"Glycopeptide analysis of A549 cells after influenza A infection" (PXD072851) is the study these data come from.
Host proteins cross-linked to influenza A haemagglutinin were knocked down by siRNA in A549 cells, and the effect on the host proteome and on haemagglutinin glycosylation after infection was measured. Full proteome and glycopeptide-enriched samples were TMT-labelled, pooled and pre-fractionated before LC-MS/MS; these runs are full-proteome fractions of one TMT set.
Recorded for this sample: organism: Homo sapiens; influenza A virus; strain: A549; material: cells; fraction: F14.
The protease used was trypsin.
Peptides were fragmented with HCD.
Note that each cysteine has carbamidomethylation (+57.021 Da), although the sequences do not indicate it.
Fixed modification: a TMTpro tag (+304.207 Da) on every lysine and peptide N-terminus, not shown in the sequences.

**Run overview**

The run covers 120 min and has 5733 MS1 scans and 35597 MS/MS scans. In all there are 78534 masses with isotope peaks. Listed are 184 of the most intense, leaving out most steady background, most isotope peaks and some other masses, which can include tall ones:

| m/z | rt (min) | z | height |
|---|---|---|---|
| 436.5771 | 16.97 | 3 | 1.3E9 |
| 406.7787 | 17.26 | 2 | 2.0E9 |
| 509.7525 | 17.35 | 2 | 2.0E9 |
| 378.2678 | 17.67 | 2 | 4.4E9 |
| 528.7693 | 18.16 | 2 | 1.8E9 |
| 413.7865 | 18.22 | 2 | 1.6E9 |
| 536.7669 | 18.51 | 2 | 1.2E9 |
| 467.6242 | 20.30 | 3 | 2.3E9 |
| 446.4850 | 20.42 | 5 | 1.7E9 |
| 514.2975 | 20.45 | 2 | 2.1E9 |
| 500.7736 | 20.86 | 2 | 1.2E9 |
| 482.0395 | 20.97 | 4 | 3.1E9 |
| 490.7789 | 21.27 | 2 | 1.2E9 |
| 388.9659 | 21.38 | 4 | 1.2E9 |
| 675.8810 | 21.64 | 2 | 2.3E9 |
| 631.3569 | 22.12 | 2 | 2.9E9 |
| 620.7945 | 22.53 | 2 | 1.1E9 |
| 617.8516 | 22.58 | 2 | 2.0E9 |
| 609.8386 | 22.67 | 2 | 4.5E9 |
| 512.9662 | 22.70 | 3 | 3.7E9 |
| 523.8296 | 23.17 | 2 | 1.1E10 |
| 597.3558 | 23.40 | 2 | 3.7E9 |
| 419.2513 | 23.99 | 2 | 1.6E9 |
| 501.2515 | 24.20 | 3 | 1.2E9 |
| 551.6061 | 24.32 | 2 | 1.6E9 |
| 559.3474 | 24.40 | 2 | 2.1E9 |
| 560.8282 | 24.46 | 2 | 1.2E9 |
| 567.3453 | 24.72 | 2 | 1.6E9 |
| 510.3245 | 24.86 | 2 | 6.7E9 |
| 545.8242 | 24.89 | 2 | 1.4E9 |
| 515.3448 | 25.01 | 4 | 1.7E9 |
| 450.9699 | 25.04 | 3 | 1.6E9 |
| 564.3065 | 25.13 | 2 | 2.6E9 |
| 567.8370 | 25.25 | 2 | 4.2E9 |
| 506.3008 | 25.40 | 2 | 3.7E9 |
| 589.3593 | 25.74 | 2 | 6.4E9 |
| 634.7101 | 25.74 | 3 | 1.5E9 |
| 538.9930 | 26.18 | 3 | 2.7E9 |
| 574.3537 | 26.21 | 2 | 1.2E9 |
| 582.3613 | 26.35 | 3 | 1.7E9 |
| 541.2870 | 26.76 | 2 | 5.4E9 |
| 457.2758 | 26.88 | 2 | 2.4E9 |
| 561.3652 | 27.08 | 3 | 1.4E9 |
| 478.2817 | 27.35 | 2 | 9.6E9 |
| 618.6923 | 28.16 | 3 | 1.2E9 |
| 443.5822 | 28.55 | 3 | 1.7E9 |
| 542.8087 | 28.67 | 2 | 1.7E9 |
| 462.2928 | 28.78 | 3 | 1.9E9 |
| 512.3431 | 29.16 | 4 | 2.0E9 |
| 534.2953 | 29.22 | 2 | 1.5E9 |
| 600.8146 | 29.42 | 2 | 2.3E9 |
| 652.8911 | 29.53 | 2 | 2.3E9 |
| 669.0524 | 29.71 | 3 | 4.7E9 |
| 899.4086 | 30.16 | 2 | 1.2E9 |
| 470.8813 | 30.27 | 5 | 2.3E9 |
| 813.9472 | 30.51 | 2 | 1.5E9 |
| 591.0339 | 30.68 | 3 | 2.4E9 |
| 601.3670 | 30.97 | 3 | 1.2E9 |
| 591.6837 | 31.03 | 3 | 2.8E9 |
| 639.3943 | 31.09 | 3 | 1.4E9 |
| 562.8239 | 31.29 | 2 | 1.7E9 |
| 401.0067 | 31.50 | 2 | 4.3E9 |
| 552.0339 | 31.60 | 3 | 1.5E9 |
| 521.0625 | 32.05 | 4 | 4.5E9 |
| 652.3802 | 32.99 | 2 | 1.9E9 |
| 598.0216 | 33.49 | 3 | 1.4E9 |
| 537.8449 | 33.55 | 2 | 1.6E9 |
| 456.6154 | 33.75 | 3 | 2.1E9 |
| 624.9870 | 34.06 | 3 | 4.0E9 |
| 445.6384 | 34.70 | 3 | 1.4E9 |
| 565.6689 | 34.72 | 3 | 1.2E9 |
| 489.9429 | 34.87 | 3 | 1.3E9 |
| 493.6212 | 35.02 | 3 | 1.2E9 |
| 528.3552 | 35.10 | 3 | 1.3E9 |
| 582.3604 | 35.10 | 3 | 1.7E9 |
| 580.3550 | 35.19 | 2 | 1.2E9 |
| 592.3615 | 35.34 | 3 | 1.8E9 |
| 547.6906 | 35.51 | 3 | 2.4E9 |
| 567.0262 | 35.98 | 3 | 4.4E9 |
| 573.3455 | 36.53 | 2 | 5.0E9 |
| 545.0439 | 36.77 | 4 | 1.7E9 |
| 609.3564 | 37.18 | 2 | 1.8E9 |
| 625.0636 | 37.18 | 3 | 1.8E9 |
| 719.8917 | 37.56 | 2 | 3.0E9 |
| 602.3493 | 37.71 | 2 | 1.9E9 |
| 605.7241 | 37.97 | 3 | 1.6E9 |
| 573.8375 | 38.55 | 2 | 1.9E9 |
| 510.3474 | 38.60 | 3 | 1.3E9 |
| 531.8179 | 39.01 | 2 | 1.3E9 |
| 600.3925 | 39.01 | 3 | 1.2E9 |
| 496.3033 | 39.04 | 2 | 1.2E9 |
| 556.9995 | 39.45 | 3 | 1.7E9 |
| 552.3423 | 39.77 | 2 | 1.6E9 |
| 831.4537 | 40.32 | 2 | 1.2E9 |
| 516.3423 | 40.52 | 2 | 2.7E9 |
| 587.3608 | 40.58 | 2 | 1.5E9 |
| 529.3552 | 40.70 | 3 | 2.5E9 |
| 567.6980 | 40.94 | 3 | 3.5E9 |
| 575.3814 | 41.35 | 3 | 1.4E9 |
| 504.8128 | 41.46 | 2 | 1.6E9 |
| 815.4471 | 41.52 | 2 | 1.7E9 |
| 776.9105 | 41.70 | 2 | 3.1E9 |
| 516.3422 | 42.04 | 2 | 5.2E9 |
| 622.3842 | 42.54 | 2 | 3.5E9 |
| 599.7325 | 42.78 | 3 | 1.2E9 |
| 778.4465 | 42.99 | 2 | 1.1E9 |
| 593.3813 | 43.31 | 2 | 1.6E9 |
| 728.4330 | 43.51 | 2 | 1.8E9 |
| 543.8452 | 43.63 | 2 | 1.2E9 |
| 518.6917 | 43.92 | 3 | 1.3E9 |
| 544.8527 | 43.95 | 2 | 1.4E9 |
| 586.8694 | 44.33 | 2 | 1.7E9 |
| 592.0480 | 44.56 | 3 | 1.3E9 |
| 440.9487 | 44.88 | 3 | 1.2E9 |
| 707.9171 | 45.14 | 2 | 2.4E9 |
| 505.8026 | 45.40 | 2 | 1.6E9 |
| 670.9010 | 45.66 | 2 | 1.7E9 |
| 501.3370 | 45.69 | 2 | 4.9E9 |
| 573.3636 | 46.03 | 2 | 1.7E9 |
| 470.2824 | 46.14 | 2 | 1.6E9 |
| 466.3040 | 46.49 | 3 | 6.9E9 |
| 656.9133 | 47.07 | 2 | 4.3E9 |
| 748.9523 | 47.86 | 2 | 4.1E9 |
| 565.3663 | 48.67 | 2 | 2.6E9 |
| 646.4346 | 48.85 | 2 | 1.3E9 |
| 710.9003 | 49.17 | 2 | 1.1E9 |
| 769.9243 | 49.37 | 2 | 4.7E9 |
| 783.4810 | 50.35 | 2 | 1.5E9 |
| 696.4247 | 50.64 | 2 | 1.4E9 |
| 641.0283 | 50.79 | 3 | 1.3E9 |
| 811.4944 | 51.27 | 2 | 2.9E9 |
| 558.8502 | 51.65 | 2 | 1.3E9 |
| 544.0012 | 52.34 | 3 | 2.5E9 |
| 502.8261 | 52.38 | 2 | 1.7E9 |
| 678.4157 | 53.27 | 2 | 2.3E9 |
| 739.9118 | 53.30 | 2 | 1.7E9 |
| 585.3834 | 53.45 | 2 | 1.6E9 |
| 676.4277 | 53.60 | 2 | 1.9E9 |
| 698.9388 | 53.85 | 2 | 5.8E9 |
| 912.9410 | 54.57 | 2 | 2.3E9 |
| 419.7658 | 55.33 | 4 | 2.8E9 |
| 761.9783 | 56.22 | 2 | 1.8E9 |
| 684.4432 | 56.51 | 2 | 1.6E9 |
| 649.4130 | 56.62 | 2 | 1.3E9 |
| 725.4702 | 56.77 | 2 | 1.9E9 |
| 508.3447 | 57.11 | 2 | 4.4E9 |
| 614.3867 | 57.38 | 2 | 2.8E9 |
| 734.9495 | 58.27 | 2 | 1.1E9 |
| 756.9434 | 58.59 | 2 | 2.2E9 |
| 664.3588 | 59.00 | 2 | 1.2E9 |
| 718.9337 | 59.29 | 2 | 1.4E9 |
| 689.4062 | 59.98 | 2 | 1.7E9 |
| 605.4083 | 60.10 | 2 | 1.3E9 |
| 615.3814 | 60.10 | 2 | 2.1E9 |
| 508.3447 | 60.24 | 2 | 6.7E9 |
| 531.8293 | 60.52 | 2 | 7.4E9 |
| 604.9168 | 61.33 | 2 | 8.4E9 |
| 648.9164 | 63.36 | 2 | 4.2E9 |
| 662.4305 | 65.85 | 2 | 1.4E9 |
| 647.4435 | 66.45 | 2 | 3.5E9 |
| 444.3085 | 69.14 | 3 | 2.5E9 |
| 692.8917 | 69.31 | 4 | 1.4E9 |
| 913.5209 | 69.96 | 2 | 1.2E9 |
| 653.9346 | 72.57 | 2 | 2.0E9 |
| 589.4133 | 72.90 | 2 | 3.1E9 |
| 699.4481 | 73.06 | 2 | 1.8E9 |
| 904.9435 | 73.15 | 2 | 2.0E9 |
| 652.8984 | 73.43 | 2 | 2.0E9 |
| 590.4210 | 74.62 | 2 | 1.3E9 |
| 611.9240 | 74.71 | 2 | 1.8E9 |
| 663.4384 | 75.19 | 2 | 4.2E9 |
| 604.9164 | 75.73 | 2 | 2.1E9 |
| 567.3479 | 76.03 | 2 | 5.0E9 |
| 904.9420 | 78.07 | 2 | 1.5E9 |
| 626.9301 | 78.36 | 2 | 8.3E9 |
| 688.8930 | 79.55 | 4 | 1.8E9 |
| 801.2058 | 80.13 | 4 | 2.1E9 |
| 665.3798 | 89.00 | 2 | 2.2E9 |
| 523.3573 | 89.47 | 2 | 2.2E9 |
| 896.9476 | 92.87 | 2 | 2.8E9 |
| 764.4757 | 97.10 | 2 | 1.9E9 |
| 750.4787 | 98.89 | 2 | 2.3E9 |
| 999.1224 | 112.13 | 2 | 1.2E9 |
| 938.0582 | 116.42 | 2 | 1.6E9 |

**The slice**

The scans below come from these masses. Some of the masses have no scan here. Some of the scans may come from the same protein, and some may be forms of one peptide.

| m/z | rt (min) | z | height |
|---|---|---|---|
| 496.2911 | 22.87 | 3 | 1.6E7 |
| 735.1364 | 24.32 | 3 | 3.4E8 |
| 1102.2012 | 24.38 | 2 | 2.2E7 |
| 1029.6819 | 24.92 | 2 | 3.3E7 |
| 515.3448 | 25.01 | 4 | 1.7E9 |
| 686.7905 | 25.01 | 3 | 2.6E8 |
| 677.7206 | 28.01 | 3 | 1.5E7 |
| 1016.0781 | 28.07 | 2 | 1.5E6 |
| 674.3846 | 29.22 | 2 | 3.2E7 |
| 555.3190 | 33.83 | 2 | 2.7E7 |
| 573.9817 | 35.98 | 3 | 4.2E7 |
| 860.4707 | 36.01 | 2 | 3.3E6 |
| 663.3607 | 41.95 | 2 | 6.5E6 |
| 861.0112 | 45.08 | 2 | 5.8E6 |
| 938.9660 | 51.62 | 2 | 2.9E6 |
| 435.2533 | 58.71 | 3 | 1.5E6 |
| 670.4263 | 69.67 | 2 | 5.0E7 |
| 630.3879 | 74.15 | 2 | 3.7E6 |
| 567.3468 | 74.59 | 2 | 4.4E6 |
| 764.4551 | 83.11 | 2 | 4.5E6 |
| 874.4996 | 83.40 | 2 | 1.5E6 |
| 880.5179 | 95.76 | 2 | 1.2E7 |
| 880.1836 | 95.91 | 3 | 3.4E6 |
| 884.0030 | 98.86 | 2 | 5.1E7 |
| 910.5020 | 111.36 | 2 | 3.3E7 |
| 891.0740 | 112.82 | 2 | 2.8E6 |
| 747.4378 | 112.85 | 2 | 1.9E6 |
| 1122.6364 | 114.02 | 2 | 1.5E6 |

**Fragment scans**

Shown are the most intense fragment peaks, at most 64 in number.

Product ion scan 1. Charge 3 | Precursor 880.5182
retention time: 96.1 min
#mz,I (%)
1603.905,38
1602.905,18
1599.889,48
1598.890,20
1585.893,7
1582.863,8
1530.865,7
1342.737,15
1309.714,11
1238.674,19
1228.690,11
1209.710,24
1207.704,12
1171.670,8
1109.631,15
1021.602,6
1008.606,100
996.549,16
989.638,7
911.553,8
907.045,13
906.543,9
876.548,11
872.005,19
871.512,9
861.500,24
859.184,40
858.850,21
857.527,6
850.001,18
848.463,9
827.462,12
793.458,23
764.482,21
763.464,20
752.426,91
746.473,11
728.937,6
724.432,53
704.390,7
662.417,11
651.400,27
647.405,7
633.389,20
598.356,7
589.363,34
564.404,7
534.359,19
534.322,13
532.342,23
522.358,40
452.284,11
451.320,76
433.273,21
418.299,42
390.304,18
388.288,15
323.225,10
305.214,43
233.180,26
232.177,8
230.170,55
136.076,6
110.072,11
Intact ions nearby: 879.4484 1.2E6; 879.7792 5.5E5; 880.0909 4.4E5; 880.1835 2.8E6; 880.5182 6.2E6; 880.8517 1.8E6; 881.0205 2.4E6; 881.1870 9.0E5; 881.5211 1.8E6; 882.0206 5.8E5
Potential peptides: {"QTVLDKYELLTQM(ox)K picked at isotope +1": "confident"}
Protein: Vacuolar protein sorting-associated protein 37A (VPS37A, Q8NEZ2)
Peak assignments:
  136.08 Y immonium
  305.21 whole tag
  433.27 b1
  451.32 y1
  534.32 b2
  534.36 y2-CH4SO
  598.36 y2
  633.39 b3
  647.41 b6++
  662.42 y3-CH4SO
  728.94 b7++
  746.47 b4
  763.46 y4-CH4SO
  793.46 b8++
  827.46 y4
  850.00 b9++
  858.85 prec-CH4SO+++
  859.18 prec-CH4SO+++ iso1
  861.50 b5
  876.55 y5-CH4SO
  906.54 b10++
  907.05 b10++ iso1
  989.64 y6-CH4SO

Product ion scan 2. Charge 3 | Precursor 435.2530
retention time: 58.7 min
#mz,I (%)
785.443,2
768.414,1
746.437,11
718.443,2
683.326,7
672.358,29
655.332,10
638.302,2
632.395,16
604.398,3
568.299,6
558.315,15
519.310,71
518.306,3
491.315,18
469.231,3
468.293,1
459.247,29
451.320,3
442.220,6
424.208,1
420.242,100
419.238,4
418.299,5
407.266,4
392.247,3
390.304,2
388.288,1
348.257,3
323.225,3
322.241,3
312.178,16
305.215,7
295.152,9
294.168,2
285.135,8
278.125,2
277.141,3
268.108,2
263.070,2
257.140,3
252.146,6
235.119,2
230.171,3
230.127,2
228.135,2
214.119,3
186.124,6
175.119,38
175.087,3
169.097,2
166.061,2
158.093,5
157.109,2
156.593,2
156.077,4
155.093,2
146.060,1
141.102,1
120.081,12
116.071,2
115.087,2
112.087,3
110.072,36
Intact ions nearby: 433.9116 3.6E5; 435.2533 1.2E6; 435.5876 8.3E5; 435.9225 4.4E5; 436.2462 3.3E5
Potential peptides: {"DVINVFHR": "confident"}
Protein: Cyclin-L2 (CCNL2, Q96S94)
Peak assignments:
  110.07 H immonium
  112.09 R-NH3 immonium
  120.08 F immonium
  156.59 y2++
  157.11 y1-H2O
  158.09 y1-NH3
  175.12 y1
  186.12 internal-NV-CO
  214.12 internal-NV
  228.14 internal-IN
  230.13 y3++
  257.14 internal-FH-CO
  285.14 internal-FH
  294.17 y2-H2O
  295.15 y2-NH3
  305.22 whole tag
  312.18 y2
  392.25 a1
  420.24 b1
  442.22 y3-NH3
  459.25 y3
  491.32 a2
  519.31 b2
  558.32 y4
  604.40 a3
  632.40 b3
  655.33 y5-NH3
  672.36 y5
  718.44 a4
  746.44 b4
  768.41 y6-NH3
  785.44 y6

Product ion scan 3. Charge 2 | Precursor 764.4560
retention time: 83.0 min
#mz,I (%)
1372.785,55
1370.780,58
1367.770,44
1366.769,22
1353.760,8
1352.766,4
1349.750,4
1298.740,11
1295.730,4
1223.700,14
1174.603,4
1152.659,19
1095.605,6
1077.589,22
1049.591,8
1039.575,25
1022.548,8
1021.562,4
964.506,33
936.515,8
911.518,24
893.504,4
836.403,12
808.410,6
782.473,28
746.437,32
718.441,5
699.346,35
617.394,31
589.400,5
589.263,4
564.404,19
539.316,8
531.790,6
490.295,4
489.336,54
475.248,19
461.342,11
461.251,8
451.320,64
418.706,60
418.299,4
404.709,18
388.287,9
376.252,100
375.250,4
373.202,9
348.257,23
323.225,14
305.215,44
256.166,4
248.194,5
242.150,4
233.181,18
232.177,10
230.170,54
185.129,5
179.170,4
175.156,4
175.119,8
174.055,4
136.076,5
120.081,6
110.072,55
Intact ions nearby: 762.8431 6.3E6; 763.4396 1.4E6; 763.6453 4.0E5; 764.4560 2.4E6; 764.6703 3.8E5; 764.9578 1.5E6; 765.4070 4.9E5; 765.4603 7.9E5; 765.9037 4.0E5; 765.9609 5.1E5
Potential peptides: {"AGALEM(ox)ALK": "possible"}
Protein: Polyunsaturated fatty acid lipoxygenase ALOX12 (ALOX12, P18054), if the peptide is right
Peak assignments:
  242.15 internal-GAL
  305.22 whole tag
  348.26 a1
  376.25 b1
  451.32 y1
  539.32 y7-H2O++
  564.40 y2
  589.40 a4
  617.39 b4
  718.44 a5
  746.44 b5
  782.47 y4
  893.50 y5-H2O
  911.52 y5
  936.52 a7
  964.51 b7
  1049.59 a8
  1077.59 b8
  1152.66 y8

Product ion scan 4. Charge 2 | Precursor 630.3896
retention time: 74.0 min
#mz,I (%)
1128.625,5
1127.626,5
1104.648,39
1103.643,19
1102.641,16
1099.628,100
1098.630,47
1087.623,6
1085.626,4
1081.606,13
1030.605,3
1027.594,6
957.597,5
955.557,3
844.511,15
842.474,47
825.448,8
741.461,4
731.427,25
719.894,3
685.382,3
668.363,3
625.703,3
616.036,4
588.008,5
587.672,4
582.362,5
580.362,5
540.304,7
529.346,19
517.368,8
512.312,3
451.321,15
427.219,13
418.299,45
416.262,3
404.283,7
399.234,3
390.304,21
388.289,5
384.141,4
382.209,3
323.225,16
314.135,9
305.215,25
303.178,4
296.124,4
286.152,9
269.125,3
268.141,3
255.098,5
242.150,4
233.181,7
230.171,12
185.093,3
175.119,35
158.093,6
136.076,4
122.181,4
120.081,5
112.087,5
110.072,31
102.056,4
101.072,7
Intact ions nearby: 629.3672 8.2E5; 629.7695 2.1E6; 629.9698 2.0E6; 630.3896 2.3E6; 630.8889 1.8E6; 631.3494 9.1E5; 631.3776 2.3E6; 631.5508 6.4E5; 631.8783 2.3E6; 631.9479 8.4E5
Potential peptides: {"LPSELLQR": "confident"}
Protein: Ankyrin repeat and SAM domain-containing protein 4B (ANKS4B, Q8N8V4)
Peak assignments:
  101.07 Q immonium
  102.06 E immonium
  112.09 R-NH3 immonium
  158.09 y1-NH3
  175.12 y1
  286.15 y2-NH3
  296.12 internal-PSE-H2O
  303.18 y2
  305.22 whole tag
  314.14 internal-PSE
  390.30 a1
  399.23 y3-NH3
  416.26 y3
  418.30 b1
  427.22 internal-PSEL
  529.35 y4
  540.30 internal-PSELL
  668.36 internal-PSELLQ
  731.43 b4
  825.45 y7-NH3
  842.47 y7
  844.51 b5
  957.60 b6

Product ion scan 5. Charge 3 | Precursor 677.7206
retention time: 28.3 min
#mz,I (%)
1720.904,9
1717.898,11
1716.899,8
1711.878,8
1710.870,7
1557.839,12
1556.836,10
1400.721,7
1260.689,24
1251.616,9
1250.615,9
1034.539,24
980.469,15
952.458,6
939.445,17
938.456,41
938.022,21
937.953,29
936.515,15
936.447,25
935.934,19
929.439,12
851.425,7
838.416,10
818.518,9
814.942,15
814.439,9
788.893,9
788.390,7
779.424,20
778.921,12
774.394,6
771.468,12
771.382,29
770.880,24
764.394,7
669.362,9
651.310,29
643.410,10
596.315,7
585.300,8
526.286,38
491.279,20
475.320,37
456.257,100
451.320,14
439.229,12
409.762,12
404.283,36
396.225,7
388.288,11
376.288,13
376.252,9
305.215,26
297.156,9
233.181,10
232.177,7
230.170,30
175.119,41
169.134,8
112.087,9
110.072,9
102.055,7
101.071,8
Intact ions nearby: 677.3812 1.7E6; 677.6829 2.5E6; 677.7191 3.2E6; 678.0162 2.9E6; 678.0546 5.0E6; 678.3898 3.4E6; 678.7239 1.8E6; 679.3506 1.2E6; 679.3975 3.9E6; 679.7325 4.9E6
Potential peptides: {"VAPAQPSEEGPGRK": "probable"}
Protein: Eukaryotic translation initiation factor 4B (EIF4B, P23588)
Peak assignments:
  101.07 Q immonium
  102.06 E immonium
  112.09 R-NH3 immonium
  305.22 whole tag
  376.29 a1
  404.28 b1
  409.76 y5++
  451.32 y1
  475.32 b2
  643.41 b4
  771.47 b5
  778.92 y12++
  779.42 y12++ iso1
  814.44 y13++
  814.94 y13++ iso1
  818.52 y5
  1260.69 y9
  1556.84 y12
  1557.84 y12 iso1

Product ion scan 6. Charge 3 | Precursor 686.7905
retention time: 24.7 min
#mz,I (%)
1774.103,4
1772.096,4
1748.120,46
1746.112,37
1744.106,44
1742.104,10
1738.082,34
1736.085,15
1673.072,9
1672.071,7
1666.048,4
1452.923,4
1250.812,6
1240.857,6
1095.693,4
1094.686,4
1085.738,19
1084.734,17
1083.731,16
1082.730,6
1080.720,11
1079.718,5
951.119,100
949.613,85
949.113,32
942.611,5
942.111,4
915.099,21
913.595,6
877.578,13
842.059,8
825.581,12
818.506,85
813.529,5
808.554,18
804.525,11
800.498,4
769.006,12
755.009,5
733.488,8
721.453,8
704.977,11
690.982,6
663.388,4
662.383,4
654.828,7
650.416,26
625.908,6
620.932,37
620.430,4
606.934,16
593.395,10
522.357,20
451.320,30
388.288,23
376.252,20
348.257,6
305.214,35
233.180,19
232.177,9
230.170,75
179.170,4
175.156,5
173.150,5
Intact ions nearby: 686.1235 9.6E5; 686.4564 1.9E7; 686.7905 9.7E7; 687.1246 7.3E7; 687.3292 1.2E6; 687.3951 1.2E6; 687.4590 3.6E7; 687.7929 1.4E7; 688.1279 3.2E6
Potential peptides: {"AKKPAGAAK": "confident"}
Protein: Histone H1.4 (H1-4, P10412)
Peak assignments:
  305.21 whole tag
  348.26 a1
  376.25 b1
  451.32 y1
  522.36 y2
  593.40 y3
  620.93 b3++
  625.91 y7++
  650.42 y4
  704.98 b5++
  721.45 y5
  733.49 b6++
  769.01 b7++
  804.53 b8++
  808.55 b2
  818.51 y6
  842.06 y8++
  1240.86 b3
  1250.81 y7

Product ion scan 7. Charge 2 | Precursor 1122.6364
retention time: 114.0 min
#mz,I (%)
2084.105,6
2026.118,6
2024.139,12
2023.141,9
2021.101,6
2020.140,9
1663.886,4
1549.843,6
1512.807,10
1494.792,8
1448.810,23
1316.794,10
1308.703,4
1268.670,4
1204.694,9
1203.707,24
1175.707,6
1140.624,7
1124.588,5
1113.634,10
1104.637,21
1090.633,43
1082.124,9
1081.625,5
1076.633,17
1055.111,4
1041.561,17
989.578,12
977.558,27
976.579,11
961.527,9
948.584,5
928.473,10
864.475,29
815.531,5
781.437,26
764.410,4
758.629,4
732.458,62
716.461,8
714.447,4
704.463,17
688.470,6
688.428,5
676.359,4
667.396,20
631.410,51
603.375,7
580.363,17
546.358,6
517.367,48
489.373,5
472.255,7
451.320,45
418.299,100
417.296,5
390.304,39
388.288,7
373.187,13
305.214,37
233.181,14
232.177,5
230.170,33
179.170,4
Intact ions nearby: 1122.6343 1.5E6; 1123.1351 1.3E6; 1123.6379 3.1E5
Potential peptides: {"IVNTPFQVLM(ox)NSEK": "confident"}
Protein: Transmembrane 9 superfamily member 4 (TM9SF4, Q92544)
Peak assignments:
  305.21 whole tag
  373.19 internal-PFQ
  390.30 a1
  418.30 b1
  451.32 y1
  472.26 internal-PFQV
  489.37 a2
  517.37 b2
  580.36 y2
  631.41 b3
  667.40 y3
  704.46 a4
  714.45 b4-H2O
  732.46 b4
  764.41 y4-NH3
  781.44 y4
  864.48 y5-CH4SO
  928.47 y5
  948.58 a6
  976.58 b6
  977.56 y6-CH4SO
  1041.56 y6
  1076.63 y7-CH4SO
  1090.63 prec-CH4SO++
  1104.64 b7
  1113.63 prec-H2O++
  1140.62 y7
  1175.71 a8
  1203.71 b8
  1204.69 y8-CH4SO
  1316.79 b9
  1448.81 y10-CH4SO
  1494.79 y10-H2O
  1512.81 y10

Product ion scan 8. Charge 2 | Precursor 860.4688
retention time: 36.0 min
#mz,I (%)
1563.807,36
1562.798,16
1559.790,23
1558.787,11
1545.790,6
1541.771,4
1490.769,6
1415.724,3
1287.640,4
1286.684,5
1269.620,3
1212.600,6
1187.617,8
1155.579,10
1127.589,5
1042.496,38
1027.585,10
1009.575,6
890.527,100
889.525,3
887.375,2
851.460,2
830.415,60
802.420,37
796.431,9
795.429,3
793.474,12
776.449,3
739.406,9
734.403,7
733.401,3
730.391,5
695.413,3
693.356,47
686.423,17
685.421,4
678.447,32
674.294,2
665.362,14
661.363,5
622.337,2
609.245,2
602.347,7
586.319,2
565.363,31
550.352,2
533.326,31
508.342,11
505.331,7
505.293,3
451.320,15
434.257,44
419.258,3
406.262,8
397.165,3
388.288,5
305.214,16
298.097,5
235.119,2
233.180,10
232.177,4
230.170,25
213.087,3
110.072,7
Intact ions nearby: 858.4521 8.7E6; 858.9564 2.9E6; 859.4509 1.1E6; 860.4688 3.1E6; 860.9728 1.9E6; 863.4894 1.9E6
Potential peptides: {"EVCHPDIGGK": "confident"}
Protein: Anoctamin-6 (ANO6, Q4KMQ2)
Peak assignments:
  110.07 H immonium
  213.09 internal-PD
  235.12 internal-HP
  298.10 internal-CH
  305.21 whole tag
  397.17 internal-VCH
  406.26 a1
  434.26 b1
  451.32 y1
  505.29 y7-H2O++
  505.33 a2
  508.34 y2
  533.33 b2
  565.36 y3
  665.36 a3
  678.45 y4
  693.36 b3
  776.45 y5-NH3
  793.47 y5
  802.42 a4
  830.42 b4
  851.46 prec-H2O++
  890.53 y6
  1009.58 y7-H2O
  1027.59 y7
  1042.50 b6
  1127.59 a7
  1155.58 b7
  1187.62 y8
  1212.60 b8
  1269.62 b9
  1286.68 y9

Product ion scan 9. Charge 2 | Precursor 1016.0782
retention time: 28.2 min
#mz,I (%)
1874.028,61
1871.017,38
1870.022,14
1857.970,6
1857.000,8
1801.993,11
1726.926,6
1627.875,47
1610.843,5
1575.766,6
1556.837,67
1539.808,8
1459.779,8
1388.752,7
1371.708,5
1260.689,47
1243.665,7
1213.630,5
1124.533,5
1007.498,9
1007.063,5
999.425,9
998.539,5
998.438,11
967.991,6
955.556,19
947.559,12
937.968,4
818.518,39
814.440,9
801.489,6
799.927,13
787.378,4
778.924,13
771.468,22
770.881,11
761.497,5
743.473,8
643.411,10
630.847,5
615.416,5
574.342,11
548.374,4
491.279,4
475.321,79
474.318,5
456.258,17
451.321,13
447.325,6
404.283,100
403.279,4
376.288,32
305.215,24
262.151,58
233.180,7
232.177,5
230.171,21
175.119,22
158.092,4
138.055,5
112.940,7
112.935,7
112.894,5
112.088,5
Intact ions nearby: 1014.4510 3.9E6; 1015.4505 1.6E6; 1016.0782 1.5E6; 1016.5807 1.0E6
Same neutral mass as scan 5, at another charge and at about the same time. Recurring here: scan 5's b4, b5, y1, y5, y9, y12, y12++ and y13++.
Potential peptides: {"VAPAQPSEEGPGRK": "confident"}
Protein: Eukaryotic translation initiation factor 4B (EIF4B, P23588)
Peak assignments:
  112.09 R-NH3 immonium
  305.22 whole tag
  376.29 a1
  404.28 b1
  447.33 a2
  451.32 y1
  475.32 b2
  615.42 a4
  630.85 y9++
  643.41 b4
  743.47 a5
  761.50 y4
  771.47 b5
  778.92 y12++
  801.49 y5-NH3
  814.44 y13++
  818.52 y5
  947.56 y6
  955.56 b7
  1213.63 b9
  1243.67 y9-NH3
  1260.69 y9
  1388.75 y10
  1459.78 y11
  1539.81 y12-NH3
  1556.84 y12
  1610.84 y13-NH3
  1627.88 y13

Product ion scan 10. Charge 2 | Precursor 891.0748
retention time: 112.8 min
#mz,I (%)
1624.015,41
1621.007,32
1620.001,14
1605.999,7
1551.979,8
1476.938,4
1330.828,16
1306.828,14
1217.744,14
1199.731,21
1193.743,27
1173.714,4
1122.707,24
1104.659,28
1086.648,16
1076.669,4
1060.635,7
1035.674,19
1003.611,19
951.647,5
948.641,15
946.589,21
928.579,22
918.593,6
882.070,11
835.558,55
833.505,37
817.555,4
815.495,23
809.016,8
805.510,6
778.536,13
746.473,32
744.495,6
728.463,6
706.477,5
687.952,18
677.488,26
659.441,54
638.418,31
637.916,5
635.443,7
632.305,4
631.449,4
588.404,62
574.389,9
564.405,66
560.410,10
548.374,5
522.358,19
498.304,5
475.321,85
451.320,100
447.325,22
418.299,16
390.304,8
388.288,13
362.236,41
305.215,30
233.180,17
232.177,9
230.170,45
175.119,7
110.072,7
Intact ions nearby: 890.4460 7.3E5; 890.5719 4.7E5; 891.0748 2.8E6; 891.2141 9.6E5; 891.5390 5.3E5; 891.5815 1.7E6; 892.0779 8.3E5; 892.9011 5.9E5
Potential peptides: {"GIIASSIGTILK": "confident"}
Protein: CTP synthase 2 (CTPS2, Q9NRF8)
Peak assignments:
  305.22 whole tag
  362.24 b1
  447.33 a2
  451.32 y1
  475.32 b2
  560.41 a3
  564.41 y2
  588.40 b3
  631.45 a4
  659.44 b4
  677.49 y3
  728.46 b5-H2O
  746.47 b5
  778.54 y4
  805.51 a6
  815.50 b6-H2O
  817.56 y5-H2O
  833.51 b6
  835.56 y5
  882.07 prec-H2O++
  918.59 a7
  928.58 b7-H2O
  946.59 b7
  948.64 y6
  1003.61 b8
  1035.67 y7
  1076.67 a9
  1086.65 b9-H2O
  1104.66 b9
  1122.71 y8
  1193.74 y9
  1199.73 b10-H2O
  1217.74 b10
  1306.83 y10
  1330.83 b11

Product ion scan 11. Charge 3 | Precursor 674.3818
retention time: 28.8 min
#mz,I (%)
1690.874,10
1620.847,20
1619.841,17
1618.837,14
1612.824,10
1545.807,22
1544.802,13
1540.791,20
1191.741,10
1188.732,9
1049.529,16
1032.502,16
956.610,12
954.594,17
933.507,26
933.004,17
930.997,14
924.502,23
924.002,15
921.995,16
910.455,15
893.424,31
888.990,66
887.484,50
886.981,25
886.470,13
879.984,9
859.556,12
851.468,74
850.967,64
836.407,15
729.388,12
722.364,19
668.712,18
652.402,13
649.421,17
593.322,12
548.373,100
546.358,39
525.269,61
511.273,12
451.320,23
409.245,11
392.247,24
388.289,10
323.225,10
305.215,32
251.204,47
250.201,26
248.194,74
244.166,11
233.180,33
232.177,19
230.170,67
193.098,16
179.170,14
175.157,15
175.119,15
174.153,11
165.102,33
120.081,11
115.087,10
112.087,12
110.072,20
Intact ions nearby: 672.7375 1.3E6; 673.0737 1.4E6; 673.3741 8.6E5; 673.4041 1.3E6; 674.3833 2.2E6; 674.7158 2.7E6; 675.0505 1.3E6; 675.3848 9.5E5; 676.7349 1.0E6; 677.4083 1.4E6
Potential peptides: none found

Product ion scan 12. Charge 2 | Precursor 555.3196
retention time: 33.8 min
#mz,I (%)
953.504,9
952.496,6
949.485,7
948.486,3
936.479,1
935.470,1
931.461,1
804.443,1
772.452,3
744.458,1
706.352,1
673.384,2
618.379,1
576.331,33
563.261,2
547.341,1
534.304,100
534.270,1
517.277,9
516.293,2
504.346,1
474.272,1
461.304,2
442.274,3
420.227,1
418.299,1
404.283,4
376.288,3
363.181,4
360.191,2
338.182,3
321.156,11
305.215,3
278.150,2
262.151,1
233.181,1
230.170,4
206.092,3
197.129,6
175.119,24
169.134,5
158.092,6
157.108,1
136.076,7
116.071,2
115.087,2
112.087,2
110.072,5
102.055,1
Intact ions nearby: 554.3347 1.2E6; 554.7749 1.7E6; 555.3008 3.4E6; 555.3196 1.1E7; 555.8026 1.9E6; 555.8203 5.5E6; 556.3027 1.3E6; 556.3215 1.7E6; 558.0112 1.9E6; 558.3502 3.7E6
Potential peptides: {"VGDPVYR": "confident"}
Protein: Mitochondrial amidoxime reducing component 2 (MTARC2, Q969Z3)
Peak assignments:
  112.09 R-NH3 immonium
  136.08 Y immonium
  157.11 y1-H2O
  158.09 y1-NH3
  169.13 internal-PV-CO
  175.12 y1
  197.13 internal-PV
  305.22 whole tag
  321.16 y2-NH3
  338.18 y2
  360.19 internal-PVY
  376.29 a1
  404.28 b1
  420.23 y3-NH3
  461.30 b2
  516.29 y4-H2O
  517.28 y4-NH3
  534.30 y4
  576.33 b3
  673.38 b4
  706.35 y6
  744.46 a5
  772.45 b5

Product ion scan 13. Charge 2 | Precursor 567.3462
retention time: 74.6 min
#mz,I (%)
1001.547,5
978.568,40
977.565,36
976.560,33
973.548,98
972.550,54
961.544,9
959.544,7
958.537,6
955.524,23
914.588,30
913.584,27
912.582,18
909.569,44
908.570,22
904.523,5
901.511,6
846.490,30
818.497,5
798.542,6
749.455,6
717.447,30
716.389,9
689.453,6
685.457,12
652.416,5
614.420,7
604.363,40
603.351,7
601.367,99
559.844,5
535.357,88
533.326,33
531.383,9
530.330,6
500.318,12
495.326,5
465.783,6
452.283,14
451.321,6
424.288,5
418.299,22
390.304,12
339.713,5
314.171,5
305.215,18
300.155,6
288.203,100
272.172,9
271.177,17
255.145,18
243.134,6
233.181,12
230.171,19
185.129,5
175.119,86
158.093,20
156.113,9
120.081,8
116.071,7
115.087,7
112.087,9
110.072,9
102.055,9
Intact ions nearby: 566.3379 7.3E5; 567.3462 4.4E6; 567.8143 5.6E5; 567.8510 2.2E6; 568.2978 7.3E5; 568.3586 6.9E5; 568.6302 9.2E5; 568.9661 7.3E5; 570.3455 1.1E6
Potential peptides: {"LDALELR": "confident"}
Protein: MICAL-like protein 2 (MICALL2, Q8IY33)
Peak assignments:
  102.06 E immonium
  112.09 R-NH3 immonium
  158.09 y1-NH3
  175.12 y1
  271.18 y2-NH3
  288.20 y2
  300.16 internal-DAL
  305.22 whole tag
  314.17 internal-ALE
  390.30 a1
  418.30 b1
  530.33 y4
  533.33 b2
  601.37 y5
  604.36 b3
  689.45 a4
  716.39 y6
  717.45 b4
  818.50 a5
  846.49 b5

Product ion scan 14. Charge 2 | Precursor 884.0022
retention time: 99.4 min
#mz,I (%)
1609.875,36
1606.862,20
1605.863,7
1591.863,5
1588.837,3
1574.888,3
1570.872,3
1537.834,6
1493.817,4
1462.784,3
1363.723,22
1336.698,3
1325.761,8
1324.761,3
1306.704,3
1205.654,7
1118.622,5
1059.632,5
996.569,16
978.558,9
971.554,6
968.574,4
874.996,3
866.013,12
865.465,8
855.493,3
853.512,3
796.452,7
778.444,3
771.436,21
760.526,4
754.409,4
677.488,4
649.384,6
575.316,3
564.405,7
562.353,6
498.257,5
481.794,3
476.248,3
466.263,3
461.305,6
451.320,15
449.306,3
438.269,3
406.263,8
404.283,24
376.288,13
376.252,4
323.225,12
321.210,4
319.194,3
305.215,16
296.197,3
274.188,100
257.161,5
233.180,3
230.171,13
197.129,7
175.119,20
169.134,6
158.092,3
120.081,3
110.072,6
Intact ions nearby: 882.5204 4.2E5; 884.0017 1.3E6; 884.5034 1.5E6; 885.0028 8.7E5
Potential peptides: {"VGTSFSIPVVSDVR": "confident"}
Protein: Ribosomal RNA small subunit methyltransferase NEP1 (EMG1, Q92979)
Peak assignments:
  120.08 F immonium
  158.09 y1-NH3
  169.13 internal-PV-CO
  175.12 y1
  197.13 internal-PV
  257.16 y2-NH3
  274.19 y2
  296.20 internal-PVV
  305.22 whole tag
  376.29 a1
  404.28 b1
  461.31 b2
  476.25 y4
  498.26 internal-PVVSD
  562.35 b3
  575.32 y5
  649.38 b4
  754.41 y7-NH3
  771.44 y7
  778.44 b5-H2O
  796.45 b5
  875.00 prec-H2O++
  968.57 a7
  971.55 y9
  978.56 b7-H2O
  996.57 b7
  1118.62 y10
  1205.65 y11
  1306.70 y12
  1363.72 y13
  1493.82 b12
  1574.89 b13-H2O

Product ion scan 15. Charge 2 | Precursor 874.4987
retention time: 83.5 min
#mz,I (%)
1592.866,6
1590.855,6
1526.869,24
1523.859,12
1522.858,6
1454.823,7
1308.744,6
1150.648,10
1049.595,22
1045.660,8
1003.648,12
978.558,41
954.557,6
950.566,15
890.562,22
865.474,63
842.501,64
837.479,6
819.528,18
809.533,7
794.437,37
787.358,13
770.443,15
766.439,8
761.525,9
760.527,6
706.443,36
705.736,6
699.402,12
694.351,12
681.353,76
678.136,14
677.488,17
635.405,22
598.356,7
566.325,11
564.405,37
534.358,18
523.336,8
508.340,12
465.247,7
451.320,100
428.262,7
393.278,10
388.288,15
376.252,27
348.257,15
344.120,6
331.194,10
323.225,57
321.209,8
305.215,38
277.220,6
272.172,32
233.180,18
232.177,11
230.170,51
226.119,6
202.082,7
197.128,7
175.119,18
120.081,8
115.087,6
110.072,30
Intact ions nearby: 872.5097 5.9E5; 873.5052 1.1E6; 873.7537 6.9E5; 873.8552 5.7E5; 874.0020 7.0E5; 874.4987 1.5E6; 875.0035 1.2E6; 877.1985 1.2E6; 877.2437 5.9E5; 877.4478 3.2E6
Potential peptides: {"AW(kyn)DIAIATM(ox)K": "probable"}
Protein: Peptidyl-prolyl cis-trans isomerase FKBP4 (FKBP4, Q02790)
Peak assignments:
  305.22 whole tag
  348.26 a1
  376.25 b1
  451.32 y1
  534.36 y2-CH4SO
  566.33 b2
  598.36 y2
  635.41 y3-CH4SO
  681.35 b3
  699.40 y3
  706.44 y4-CH4SO
  766.44 a4
  770.44 y4
  794.44 b4
  819.53 y5-CH4SO
  837.48 a5
  842.50 prec-CH4SO++
  865.47 b5
  890.56 y6-CH4SO
  950.57 a6
  954.56 y6
  978.56 b6
  1003.65 y7-CH4SO
  1049.60 b7
  1150.65 b8
  1308.74 y9-CH4SO

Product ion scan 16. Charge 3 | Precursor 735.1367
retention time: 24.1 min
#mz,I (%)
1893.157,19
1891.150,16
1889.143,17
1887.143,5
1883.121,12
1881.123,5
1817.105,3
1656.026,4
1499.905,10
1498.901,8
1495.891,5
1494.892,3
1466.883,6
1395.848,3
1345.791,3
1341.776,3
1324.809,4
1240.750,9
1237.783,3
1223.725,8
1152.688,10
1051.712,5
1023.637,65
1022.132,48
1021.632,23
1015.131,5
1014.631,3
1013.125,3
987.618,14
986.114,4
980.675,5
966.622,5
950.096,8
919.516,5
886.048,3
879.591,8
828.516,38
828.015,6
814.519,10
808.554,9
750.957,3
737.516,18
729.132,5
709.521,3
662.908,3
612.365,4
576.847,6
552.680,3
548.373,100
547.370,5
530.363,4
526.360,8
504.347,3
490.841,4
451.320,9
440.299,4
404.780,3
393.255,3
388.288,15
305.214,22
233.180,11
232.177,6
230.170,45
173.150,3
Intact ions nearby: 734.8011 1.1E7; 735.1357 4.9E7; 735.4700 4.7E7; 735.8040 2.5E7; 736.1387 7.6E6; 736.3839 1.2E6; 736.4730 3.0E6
Potential peptides: {"KAASGEAKPK": "confident"}
Protein: Histone H1.4 (H1-4, P10412) (or a close relative)
Peak assignments:
  305.21 whole tag
  404.78 b2++
  440.30 b3++
  451.32 y1
  490.84 y3++
  504.35 internal-AK
  526.36 y4++
  530.36 y2-H2O
  548.37 y2
  576.85 b6++
  612.37 b7++
  662.91 y7++
  709.52 a1
  729.13 prec-H2O+++
  737.52 b1
  808.55 b2
  828.52 b8++
  879.59 b3
  966.62 b4
  980.68 y3
  1023.64 b5
  1051.71 y4
  1152.69 b6
  1223.73 b7
  1237.78 y6
  1324.81 y7
  1395.85 y8
  1466.88 y9
  1656.03 b8

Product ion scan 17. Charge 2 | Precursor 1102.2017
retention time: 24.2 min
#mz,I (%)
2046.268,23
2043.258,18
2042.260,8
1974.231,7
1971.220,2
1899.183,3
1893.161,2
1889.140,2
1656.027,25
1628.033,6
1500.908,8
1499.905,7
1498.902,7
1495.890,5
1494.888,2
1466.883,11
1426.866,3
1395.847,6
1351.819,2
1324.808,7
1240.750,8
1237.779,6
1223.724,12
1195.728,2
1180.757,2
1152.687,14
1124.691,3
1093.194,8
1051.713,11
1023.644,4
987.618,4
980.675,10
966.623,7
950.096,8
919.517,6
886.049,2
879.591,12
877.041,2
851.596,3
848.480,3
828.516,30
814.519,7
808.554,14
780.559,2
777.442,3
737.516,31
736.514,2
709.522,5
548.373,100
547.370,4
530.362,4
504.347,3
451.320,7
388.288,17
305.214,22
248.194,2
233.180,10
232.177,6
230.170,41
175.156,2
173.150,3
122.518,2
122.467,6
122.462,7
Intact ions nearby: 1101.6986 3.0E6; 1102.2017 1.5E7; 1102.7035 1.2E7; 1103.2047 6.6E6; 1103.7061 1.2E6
The same neutral mass as scan 16, in a different charge state and at about the same time. Shared peaks include scan 16's y1, y2, y3, y4, y6, y7, y8 and y9.
Potential peptides: {"KAASGEAKPK": "confident"}
Protein: Histone H1.4 (H1-4, P10412) (or a close relative)
Peak assignments:
  305.21 whole tag
  451.32 y1
  504.35 internal-AK
  530.36 y2-H2O
  548.37 y2
  709.52 a1
  737.52 b1
  780.56 a2
  808.55 b2
  828.52 b8++
  851.60 a3
  877.04 b9++
  879.59 b3
  966.62 b4
  980.68 y3
  1023.64 b5
  1051.71 y4
  1093.19 prec-H2O++
  1124.69 a6
  1152.69 b6
  1180.76 y5
  1195.73 a7
  1223.72 b7
  1237.78 y6
  1324.81 y7
  1395.85 y8
  1466.88 y9
  1628.03 a8
  1656.03 b8

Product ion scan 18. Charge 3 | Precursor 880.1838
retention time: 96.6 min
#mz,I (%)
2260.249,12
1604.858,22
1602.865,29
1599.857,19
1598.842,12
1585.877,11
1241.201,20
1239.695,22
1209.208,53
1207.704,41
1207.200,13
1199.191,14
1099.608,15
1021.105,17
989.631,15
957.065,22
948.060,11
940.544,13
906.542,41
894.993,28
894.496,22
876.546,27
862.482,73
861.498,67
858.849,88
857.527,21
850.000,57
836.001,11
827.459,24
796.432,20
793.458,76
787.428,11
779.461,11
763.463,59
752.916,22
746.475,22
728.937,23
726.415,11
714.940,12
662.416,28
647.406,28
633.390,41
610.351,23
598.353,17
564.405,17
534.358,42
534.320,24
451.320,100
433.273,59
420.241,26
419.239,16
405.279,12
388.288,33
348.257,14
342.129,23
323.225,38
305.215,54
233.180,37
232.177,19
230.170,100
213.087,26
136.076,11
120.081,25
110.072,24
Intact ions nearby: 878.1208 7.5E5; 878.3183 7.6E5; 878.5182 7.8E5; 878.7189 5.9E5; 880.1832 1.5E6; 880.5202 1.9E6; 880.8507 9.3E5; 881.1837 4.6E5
Potential peptides: {"QTVLDKYELLTQM(ox)K": "confident"}
Protein: Vacuolar protein sorting-associated protein 37A (VPS37A, Q8NEZ2)
Peak assignments:
  136.08 Y immonium
  305.22 whole tag
  405.28 a1
  433.27 b1
  451.32 y1
  534.32 b2
  534.36 y2-CH4SO
  598.35 y2
  633.39 b3
  647.41 b6++
  662.42 y3-CH4SO
  726.42 y3
  728.94 b7++
  746.48 b4
  763.46 y4-CH4SO
  793.46 b8++
  827.46 y4
  850.00 b9++
  858.85 prec-CH4SO+++
  861.50 b5
  876.55 y5-CH4SO
  906.54 b10++
  940.54 y5
  948.06 b11-H2O++
  957.07 b11++
  989.63 y6-CH4SO

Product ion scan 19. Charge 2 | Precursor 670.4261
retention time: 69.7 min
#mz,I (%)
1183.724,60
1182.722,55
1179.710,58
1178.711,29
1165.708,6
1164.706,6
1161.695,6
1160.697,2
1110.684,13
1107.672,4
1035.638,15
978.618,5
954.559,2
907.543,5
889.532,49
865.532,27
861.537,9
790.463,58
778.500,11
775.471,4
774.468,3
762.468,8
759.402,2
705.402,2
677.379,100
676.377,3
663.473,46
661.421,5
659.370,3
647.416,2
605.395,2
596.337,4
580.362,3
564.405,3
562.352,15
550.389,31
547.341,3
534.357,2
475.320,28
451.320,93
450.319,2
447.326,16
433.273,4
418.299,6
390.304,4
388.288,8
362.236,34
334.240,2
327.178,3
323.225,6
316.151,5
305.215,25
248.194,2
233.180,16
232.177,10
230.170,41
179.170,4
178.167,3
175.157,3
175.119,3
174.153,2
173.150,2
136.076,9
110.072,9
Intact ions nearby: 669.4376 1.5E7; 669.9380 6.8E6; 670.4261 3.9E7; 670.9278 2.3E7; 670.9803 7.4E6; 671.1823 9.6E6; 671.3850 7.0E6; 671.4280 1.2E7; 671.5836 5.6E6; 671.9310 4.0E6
Potential peptides: {"IGSVEVK": "likely", "LGSVEVK": "unlikely"}
The sequence fits with Ile and with Leu.
Protein: Mitochondrial amidoxime reducing component 2 (MTARC2, Q969Z3) (or a close relative)
Peak assignments for the first candidate:
  305.22 whole tag
  316.15 internal-SVE
  390.30 a1
  418.30 b1
  433.27 y5++
  447.33 a2
  451.32 y1
  475.32 b2
  534.36 a3
  550.39 y2
  562.35 b3
  661.42 b4
  762.47 a5
  778.50 y4
  790.46 b5
  861.54 a6
  865.53 y5
  889.53 b6

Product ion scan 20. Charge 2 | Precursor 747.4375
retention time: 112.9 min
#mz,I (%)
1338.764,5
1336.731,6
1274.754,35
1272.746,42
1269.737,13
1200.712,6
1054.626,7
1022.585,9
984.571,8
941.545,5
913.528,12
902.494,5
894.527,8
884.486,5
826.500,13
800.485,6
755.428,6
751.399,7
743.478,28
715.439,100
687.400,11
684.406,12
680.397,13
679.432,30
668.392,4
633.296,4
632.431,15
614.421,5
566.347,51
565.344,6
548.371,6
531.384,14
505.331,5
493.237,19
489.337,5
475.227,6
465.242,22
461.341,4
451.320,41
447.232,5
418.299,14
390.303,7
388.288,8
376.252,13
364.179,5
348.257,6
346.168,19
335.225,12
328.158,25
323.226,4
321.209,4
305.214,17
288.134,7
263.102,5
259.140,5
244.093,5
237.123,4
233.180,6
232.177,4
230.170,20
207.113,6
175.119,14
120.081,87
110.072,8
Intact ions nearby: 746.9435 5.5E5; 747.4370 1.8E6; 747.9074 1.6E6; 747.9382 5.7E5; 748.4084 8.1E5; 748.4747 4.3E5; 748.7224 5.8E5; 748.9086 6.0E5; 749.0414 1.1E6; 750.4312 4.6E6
Potential peptides: {"ALM(ox)DLLQLTR": "probable"}
Protein: Kinesin-like protein KIF22 (KIF22, Q14807)
Peak assignments:
  175.12 y1
  259.14 y2-NH3
  305.21 whole tag
  348.26 a1
  376.25 b1
  461.34 a2
  489.34 b2
  687.40 b4-CH4SO
  715.44 prec-CH4SO++
  743.48 y6
  751.40 b4
  800.49 b5-CH4SO
  941.55 y8-CH4SO
  1054.63 y9-CH4SO

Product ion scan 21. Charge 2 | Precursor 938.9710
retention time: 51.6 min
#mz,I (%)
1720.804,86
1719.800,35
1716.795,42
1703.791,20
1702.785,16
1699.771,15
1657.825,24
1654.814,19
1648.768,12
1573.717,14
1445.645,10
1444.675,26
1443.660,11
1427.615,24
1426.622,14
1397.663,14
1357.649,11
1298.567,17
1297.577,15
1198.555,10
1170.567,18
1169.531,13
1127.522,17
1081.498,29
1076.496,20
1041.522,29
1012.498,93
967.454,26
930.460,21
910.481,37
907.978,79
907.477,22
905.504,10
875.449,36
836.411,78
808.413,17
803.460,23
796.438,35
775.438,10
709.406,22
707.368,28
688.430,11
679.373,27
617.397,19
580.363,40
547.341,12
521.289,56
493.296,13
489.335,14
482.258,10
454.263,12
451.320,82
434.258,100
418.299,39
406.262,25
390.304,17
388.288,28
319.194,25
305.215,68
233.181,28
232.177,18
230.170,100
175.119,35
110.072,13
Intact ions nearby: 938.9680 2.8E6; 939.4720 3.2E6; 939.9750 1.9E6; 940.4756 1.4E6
Potential peptides: {"ESWEMNSEEK": "confident"}
Protein: Peptidyl-prolyl cis-trans isomerase FKBP4 (FKBP4, Q02790)
Peak assignments:
  305.22 whole tag
  406.26 a1
  434.26 b1
  451.32 y1
  493.30 a2
  521.29 b2
  580.36 y2
  679.37 a3
  707.37 b3
  709.41 y3
  796.44 y4
  808.41 a4
  836.41 b4
  910.48 y5
  930.46 prec-NH3++
  967.45 b5
  1041.52 y6
  1081.50 b6
  1170.57 y7
  1297.58 b8
  1426.62 b9

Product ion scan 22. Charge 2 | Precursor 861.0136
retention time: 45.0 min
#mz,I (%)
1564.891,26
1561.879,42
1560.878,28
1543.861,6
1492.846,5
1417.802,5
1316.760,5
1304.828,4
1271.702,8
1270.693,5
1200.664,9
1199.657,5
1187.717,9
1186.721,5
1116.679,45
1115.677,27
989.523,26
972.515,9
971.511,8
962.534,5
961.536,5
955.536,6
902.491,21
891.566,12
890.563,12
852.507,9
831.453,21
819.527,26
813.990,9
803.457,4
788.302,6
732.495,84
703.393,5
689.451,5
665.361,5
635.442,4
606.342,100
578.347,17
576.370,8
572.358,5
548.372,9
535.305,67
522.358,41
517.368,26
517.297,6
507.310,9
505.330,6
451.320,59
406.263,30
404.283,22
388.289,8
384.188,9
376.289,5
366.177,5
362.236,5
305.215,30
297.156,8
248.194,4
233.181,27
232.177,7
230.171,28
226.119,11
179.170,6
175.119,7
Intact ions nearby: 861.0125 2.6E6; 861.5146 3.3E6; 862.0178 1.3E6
Potential peptides: {"TEAPQASPLAK": "confident"}
Protein: MICAL-like protein 2 (MICALL2, Q8IY33)
Peak assignments:
  226.12 internal-PQ
  297.16 internal-APQ
  305.22 whole tag
  384.19 internal-PQAS
  406.26 b1
  451.32 y1
  505.33 y2-NH3
  507.31 a2
  517.30 b2-H2O
  522.36 y2
  535.31 b2
  578.35 a3
  606.34 b3
  635.44 y3
  703.39 b4
  732.50 y4
  803.46 a5
  819.53 y5
  831.45 b5
  890.56 y6
  891.57 y6 iso1
  902.49 b6
  971.51 b7-H2O
  972.52 b7-H2O iso1
  989.52 b7
  1115.68 y8
  1186.72 y9
  1199.66 b9
  1270.69 b10

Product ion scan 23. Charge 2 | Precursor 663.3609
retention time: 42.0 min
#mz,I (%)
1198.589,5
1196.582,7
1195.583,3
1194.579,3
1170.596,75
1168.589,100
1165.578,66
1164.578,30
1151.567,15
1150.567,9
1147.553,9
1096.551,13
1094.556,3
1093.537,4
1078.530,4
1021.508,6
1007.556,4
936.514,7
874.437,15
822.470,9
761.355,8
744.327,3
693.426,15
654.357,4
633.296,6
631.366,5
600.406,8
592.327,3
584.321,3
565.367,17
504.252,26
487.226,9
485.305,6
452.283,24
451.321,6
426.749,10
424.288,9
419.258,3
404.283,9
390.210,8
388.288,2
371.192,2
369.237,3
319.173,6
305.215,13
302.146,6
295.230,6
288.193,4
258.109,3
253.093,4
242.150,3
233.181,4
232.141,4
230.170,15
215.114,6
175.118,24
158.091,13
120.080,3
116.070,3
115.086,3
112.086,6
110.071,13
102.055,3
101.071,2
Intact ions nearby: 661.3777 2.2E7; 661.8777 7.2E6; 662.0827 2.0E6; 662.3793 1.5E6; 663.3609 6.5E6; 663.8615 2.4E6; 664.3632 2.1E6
Potential peptides: {"FLQENASGR": "confident"}
Protein: E3 ubiquitin-protein ligase RNF123 (RNF123, Q5XPI4)
Peak assignments:
  101.07 Q immonium
  102.06 E immonium
  112.09 R-NH3 immonium
  120.08 F immonium
  158.09 y1-NH3
  175.12 y1
  215.11 y2-NH3
  232.14 y2
  302.15 y3-NH3
  305.22 whole tag
  319.17 y3
  371.19 internal-LQE
  390.21 y4
  424.29 a1
  452.28 b1
  487.23 y5-NH3
  504.25 y5
  565.37 b2
  633.30 y6
  654.36 prec-H2O++
  693.43 b3
  744.33 y7-NH3
  761.36 y7
  822.47 b4
  874.44 y8
  936.51 b5
  1007.56 b6

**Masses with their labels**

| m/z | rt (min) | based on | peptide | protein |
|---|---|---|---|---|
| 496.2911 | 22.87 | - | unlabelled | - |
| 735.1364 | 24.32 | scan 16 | KAASGEAKPK | H1-4 (or a close relative) |
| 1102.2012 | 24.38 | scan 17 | KAASGEAKPK | H1-4 (or a close relative) |
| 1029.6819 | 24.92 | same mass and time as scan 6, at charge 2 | AKKPAGAAK | H1-4 |
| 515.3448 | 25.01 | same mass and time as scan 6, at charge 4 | AKKPAGAAK | H1-4 |
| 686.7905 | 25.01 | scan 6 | AKKPAGAAK | H1-4 |
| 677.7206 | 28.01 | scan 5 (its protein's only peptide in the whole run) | VAPAQPSEEGPGRK | EIF4B (rests on one peptide) |
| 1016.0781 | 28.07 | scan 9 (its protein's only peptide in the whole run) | VAPAQPSEEGPGRK | EIF4B (rests on one peptide) |
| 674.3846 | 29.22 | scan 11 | unlabelled | - |
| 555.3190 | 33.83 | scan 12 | VGDPVYR | MTARC2 |
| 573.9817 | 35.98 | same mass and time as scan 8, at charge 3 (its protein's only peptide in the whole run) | EVCHPDIGGK | ANO6 (rests on one peptide) |
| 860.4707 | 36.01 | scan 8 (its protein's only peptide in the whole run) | EVCHPDIGGK | ANO6 (rests on one peptide) |
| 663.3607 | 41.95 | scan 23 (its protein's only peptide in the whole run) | FLQENASGR | RNF123 (rests on one peptide) |
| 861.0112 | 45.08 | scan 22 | TEAPQASPLAK | MICALL2 |
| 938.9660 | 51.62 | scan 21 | ESWEMNSEEK | FKBP4 |
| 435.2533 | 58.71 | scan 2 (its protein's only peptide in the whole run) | DVINVFHR | CCNL2 (rests on one peptide) |
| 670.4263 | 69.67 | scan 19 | IGSVEVK (I or L uncertain) | MTARC2 (or a close relative) |
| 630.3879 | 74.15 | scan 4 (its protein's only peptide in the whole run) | LPSELLQR | ANKS4B (rests on one peptide) |
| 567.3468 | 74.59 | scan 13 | LDALELR | MICALL2 |
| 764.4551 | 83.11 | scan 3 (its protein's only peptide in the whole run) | AGALEM(ox)ALK (only a guess) | ALOX12, if the peptide is right (rests on one peptide) |
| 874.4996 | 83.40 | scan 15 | AW(kyn)DIAIATM(ox)K | FKBP4 |
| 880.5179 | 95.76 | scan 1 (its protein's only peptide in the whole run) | QTVLDKYELLTQM(ox)K picked at isotope +1 | VPS37A (rests on one peptide) |
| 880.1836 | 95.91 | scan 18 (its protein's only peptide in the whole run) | QTVLDKYELLTQM(ox)K | VPS37A (rests on one peptide) |
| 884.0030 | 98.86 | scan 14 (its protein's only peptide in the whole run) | VGTSFSIPVVSDVR | EMG1 (rests on one peptide) |
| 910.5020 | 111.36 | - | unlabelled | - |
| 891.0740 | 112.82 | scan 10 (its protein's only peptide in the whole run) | GIIASSIGTILK | CTPS2 (rests on one peptide) |
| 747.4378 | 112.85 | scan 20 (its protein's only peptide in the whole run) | ALM(ox)DLLQLTR | KIF22 (rests on one peptide) |
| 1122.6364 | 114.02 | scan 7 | IVNTPFQVLM(ox)NSEK | TM9SF4 |

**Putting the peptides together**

- Scans 6, 16 and 17: 2 peptides of Histone H1.4 (H1-4, P10412). These scans cover residues 110-119 and 128-136 of its 219 residues. 1 of the peptides could also come from a close relative.
- Scans 12 and 19: 2 peptides of Mitochondrial amidoxime reducing component 2 (MTARC2, Q969Z3). These scans cover residues 258-264 and 327-333 of its 335 residues. 1 of the peptides could also come from a close relative.
- Scans 13 and 22: 2 peptides of MICAL-like protein 2 (MICALL2, Q8IY33). These scans cover residues 488-498 and 751-757 of its 904 residues.
- Scans 15 and 21: 2 peptides of Peptidyl-prolyl cis-trans isomerase FKBP4 (FKBP4, Q02790). These scans cover residues 89-98 and 257-266 of its 459 residues.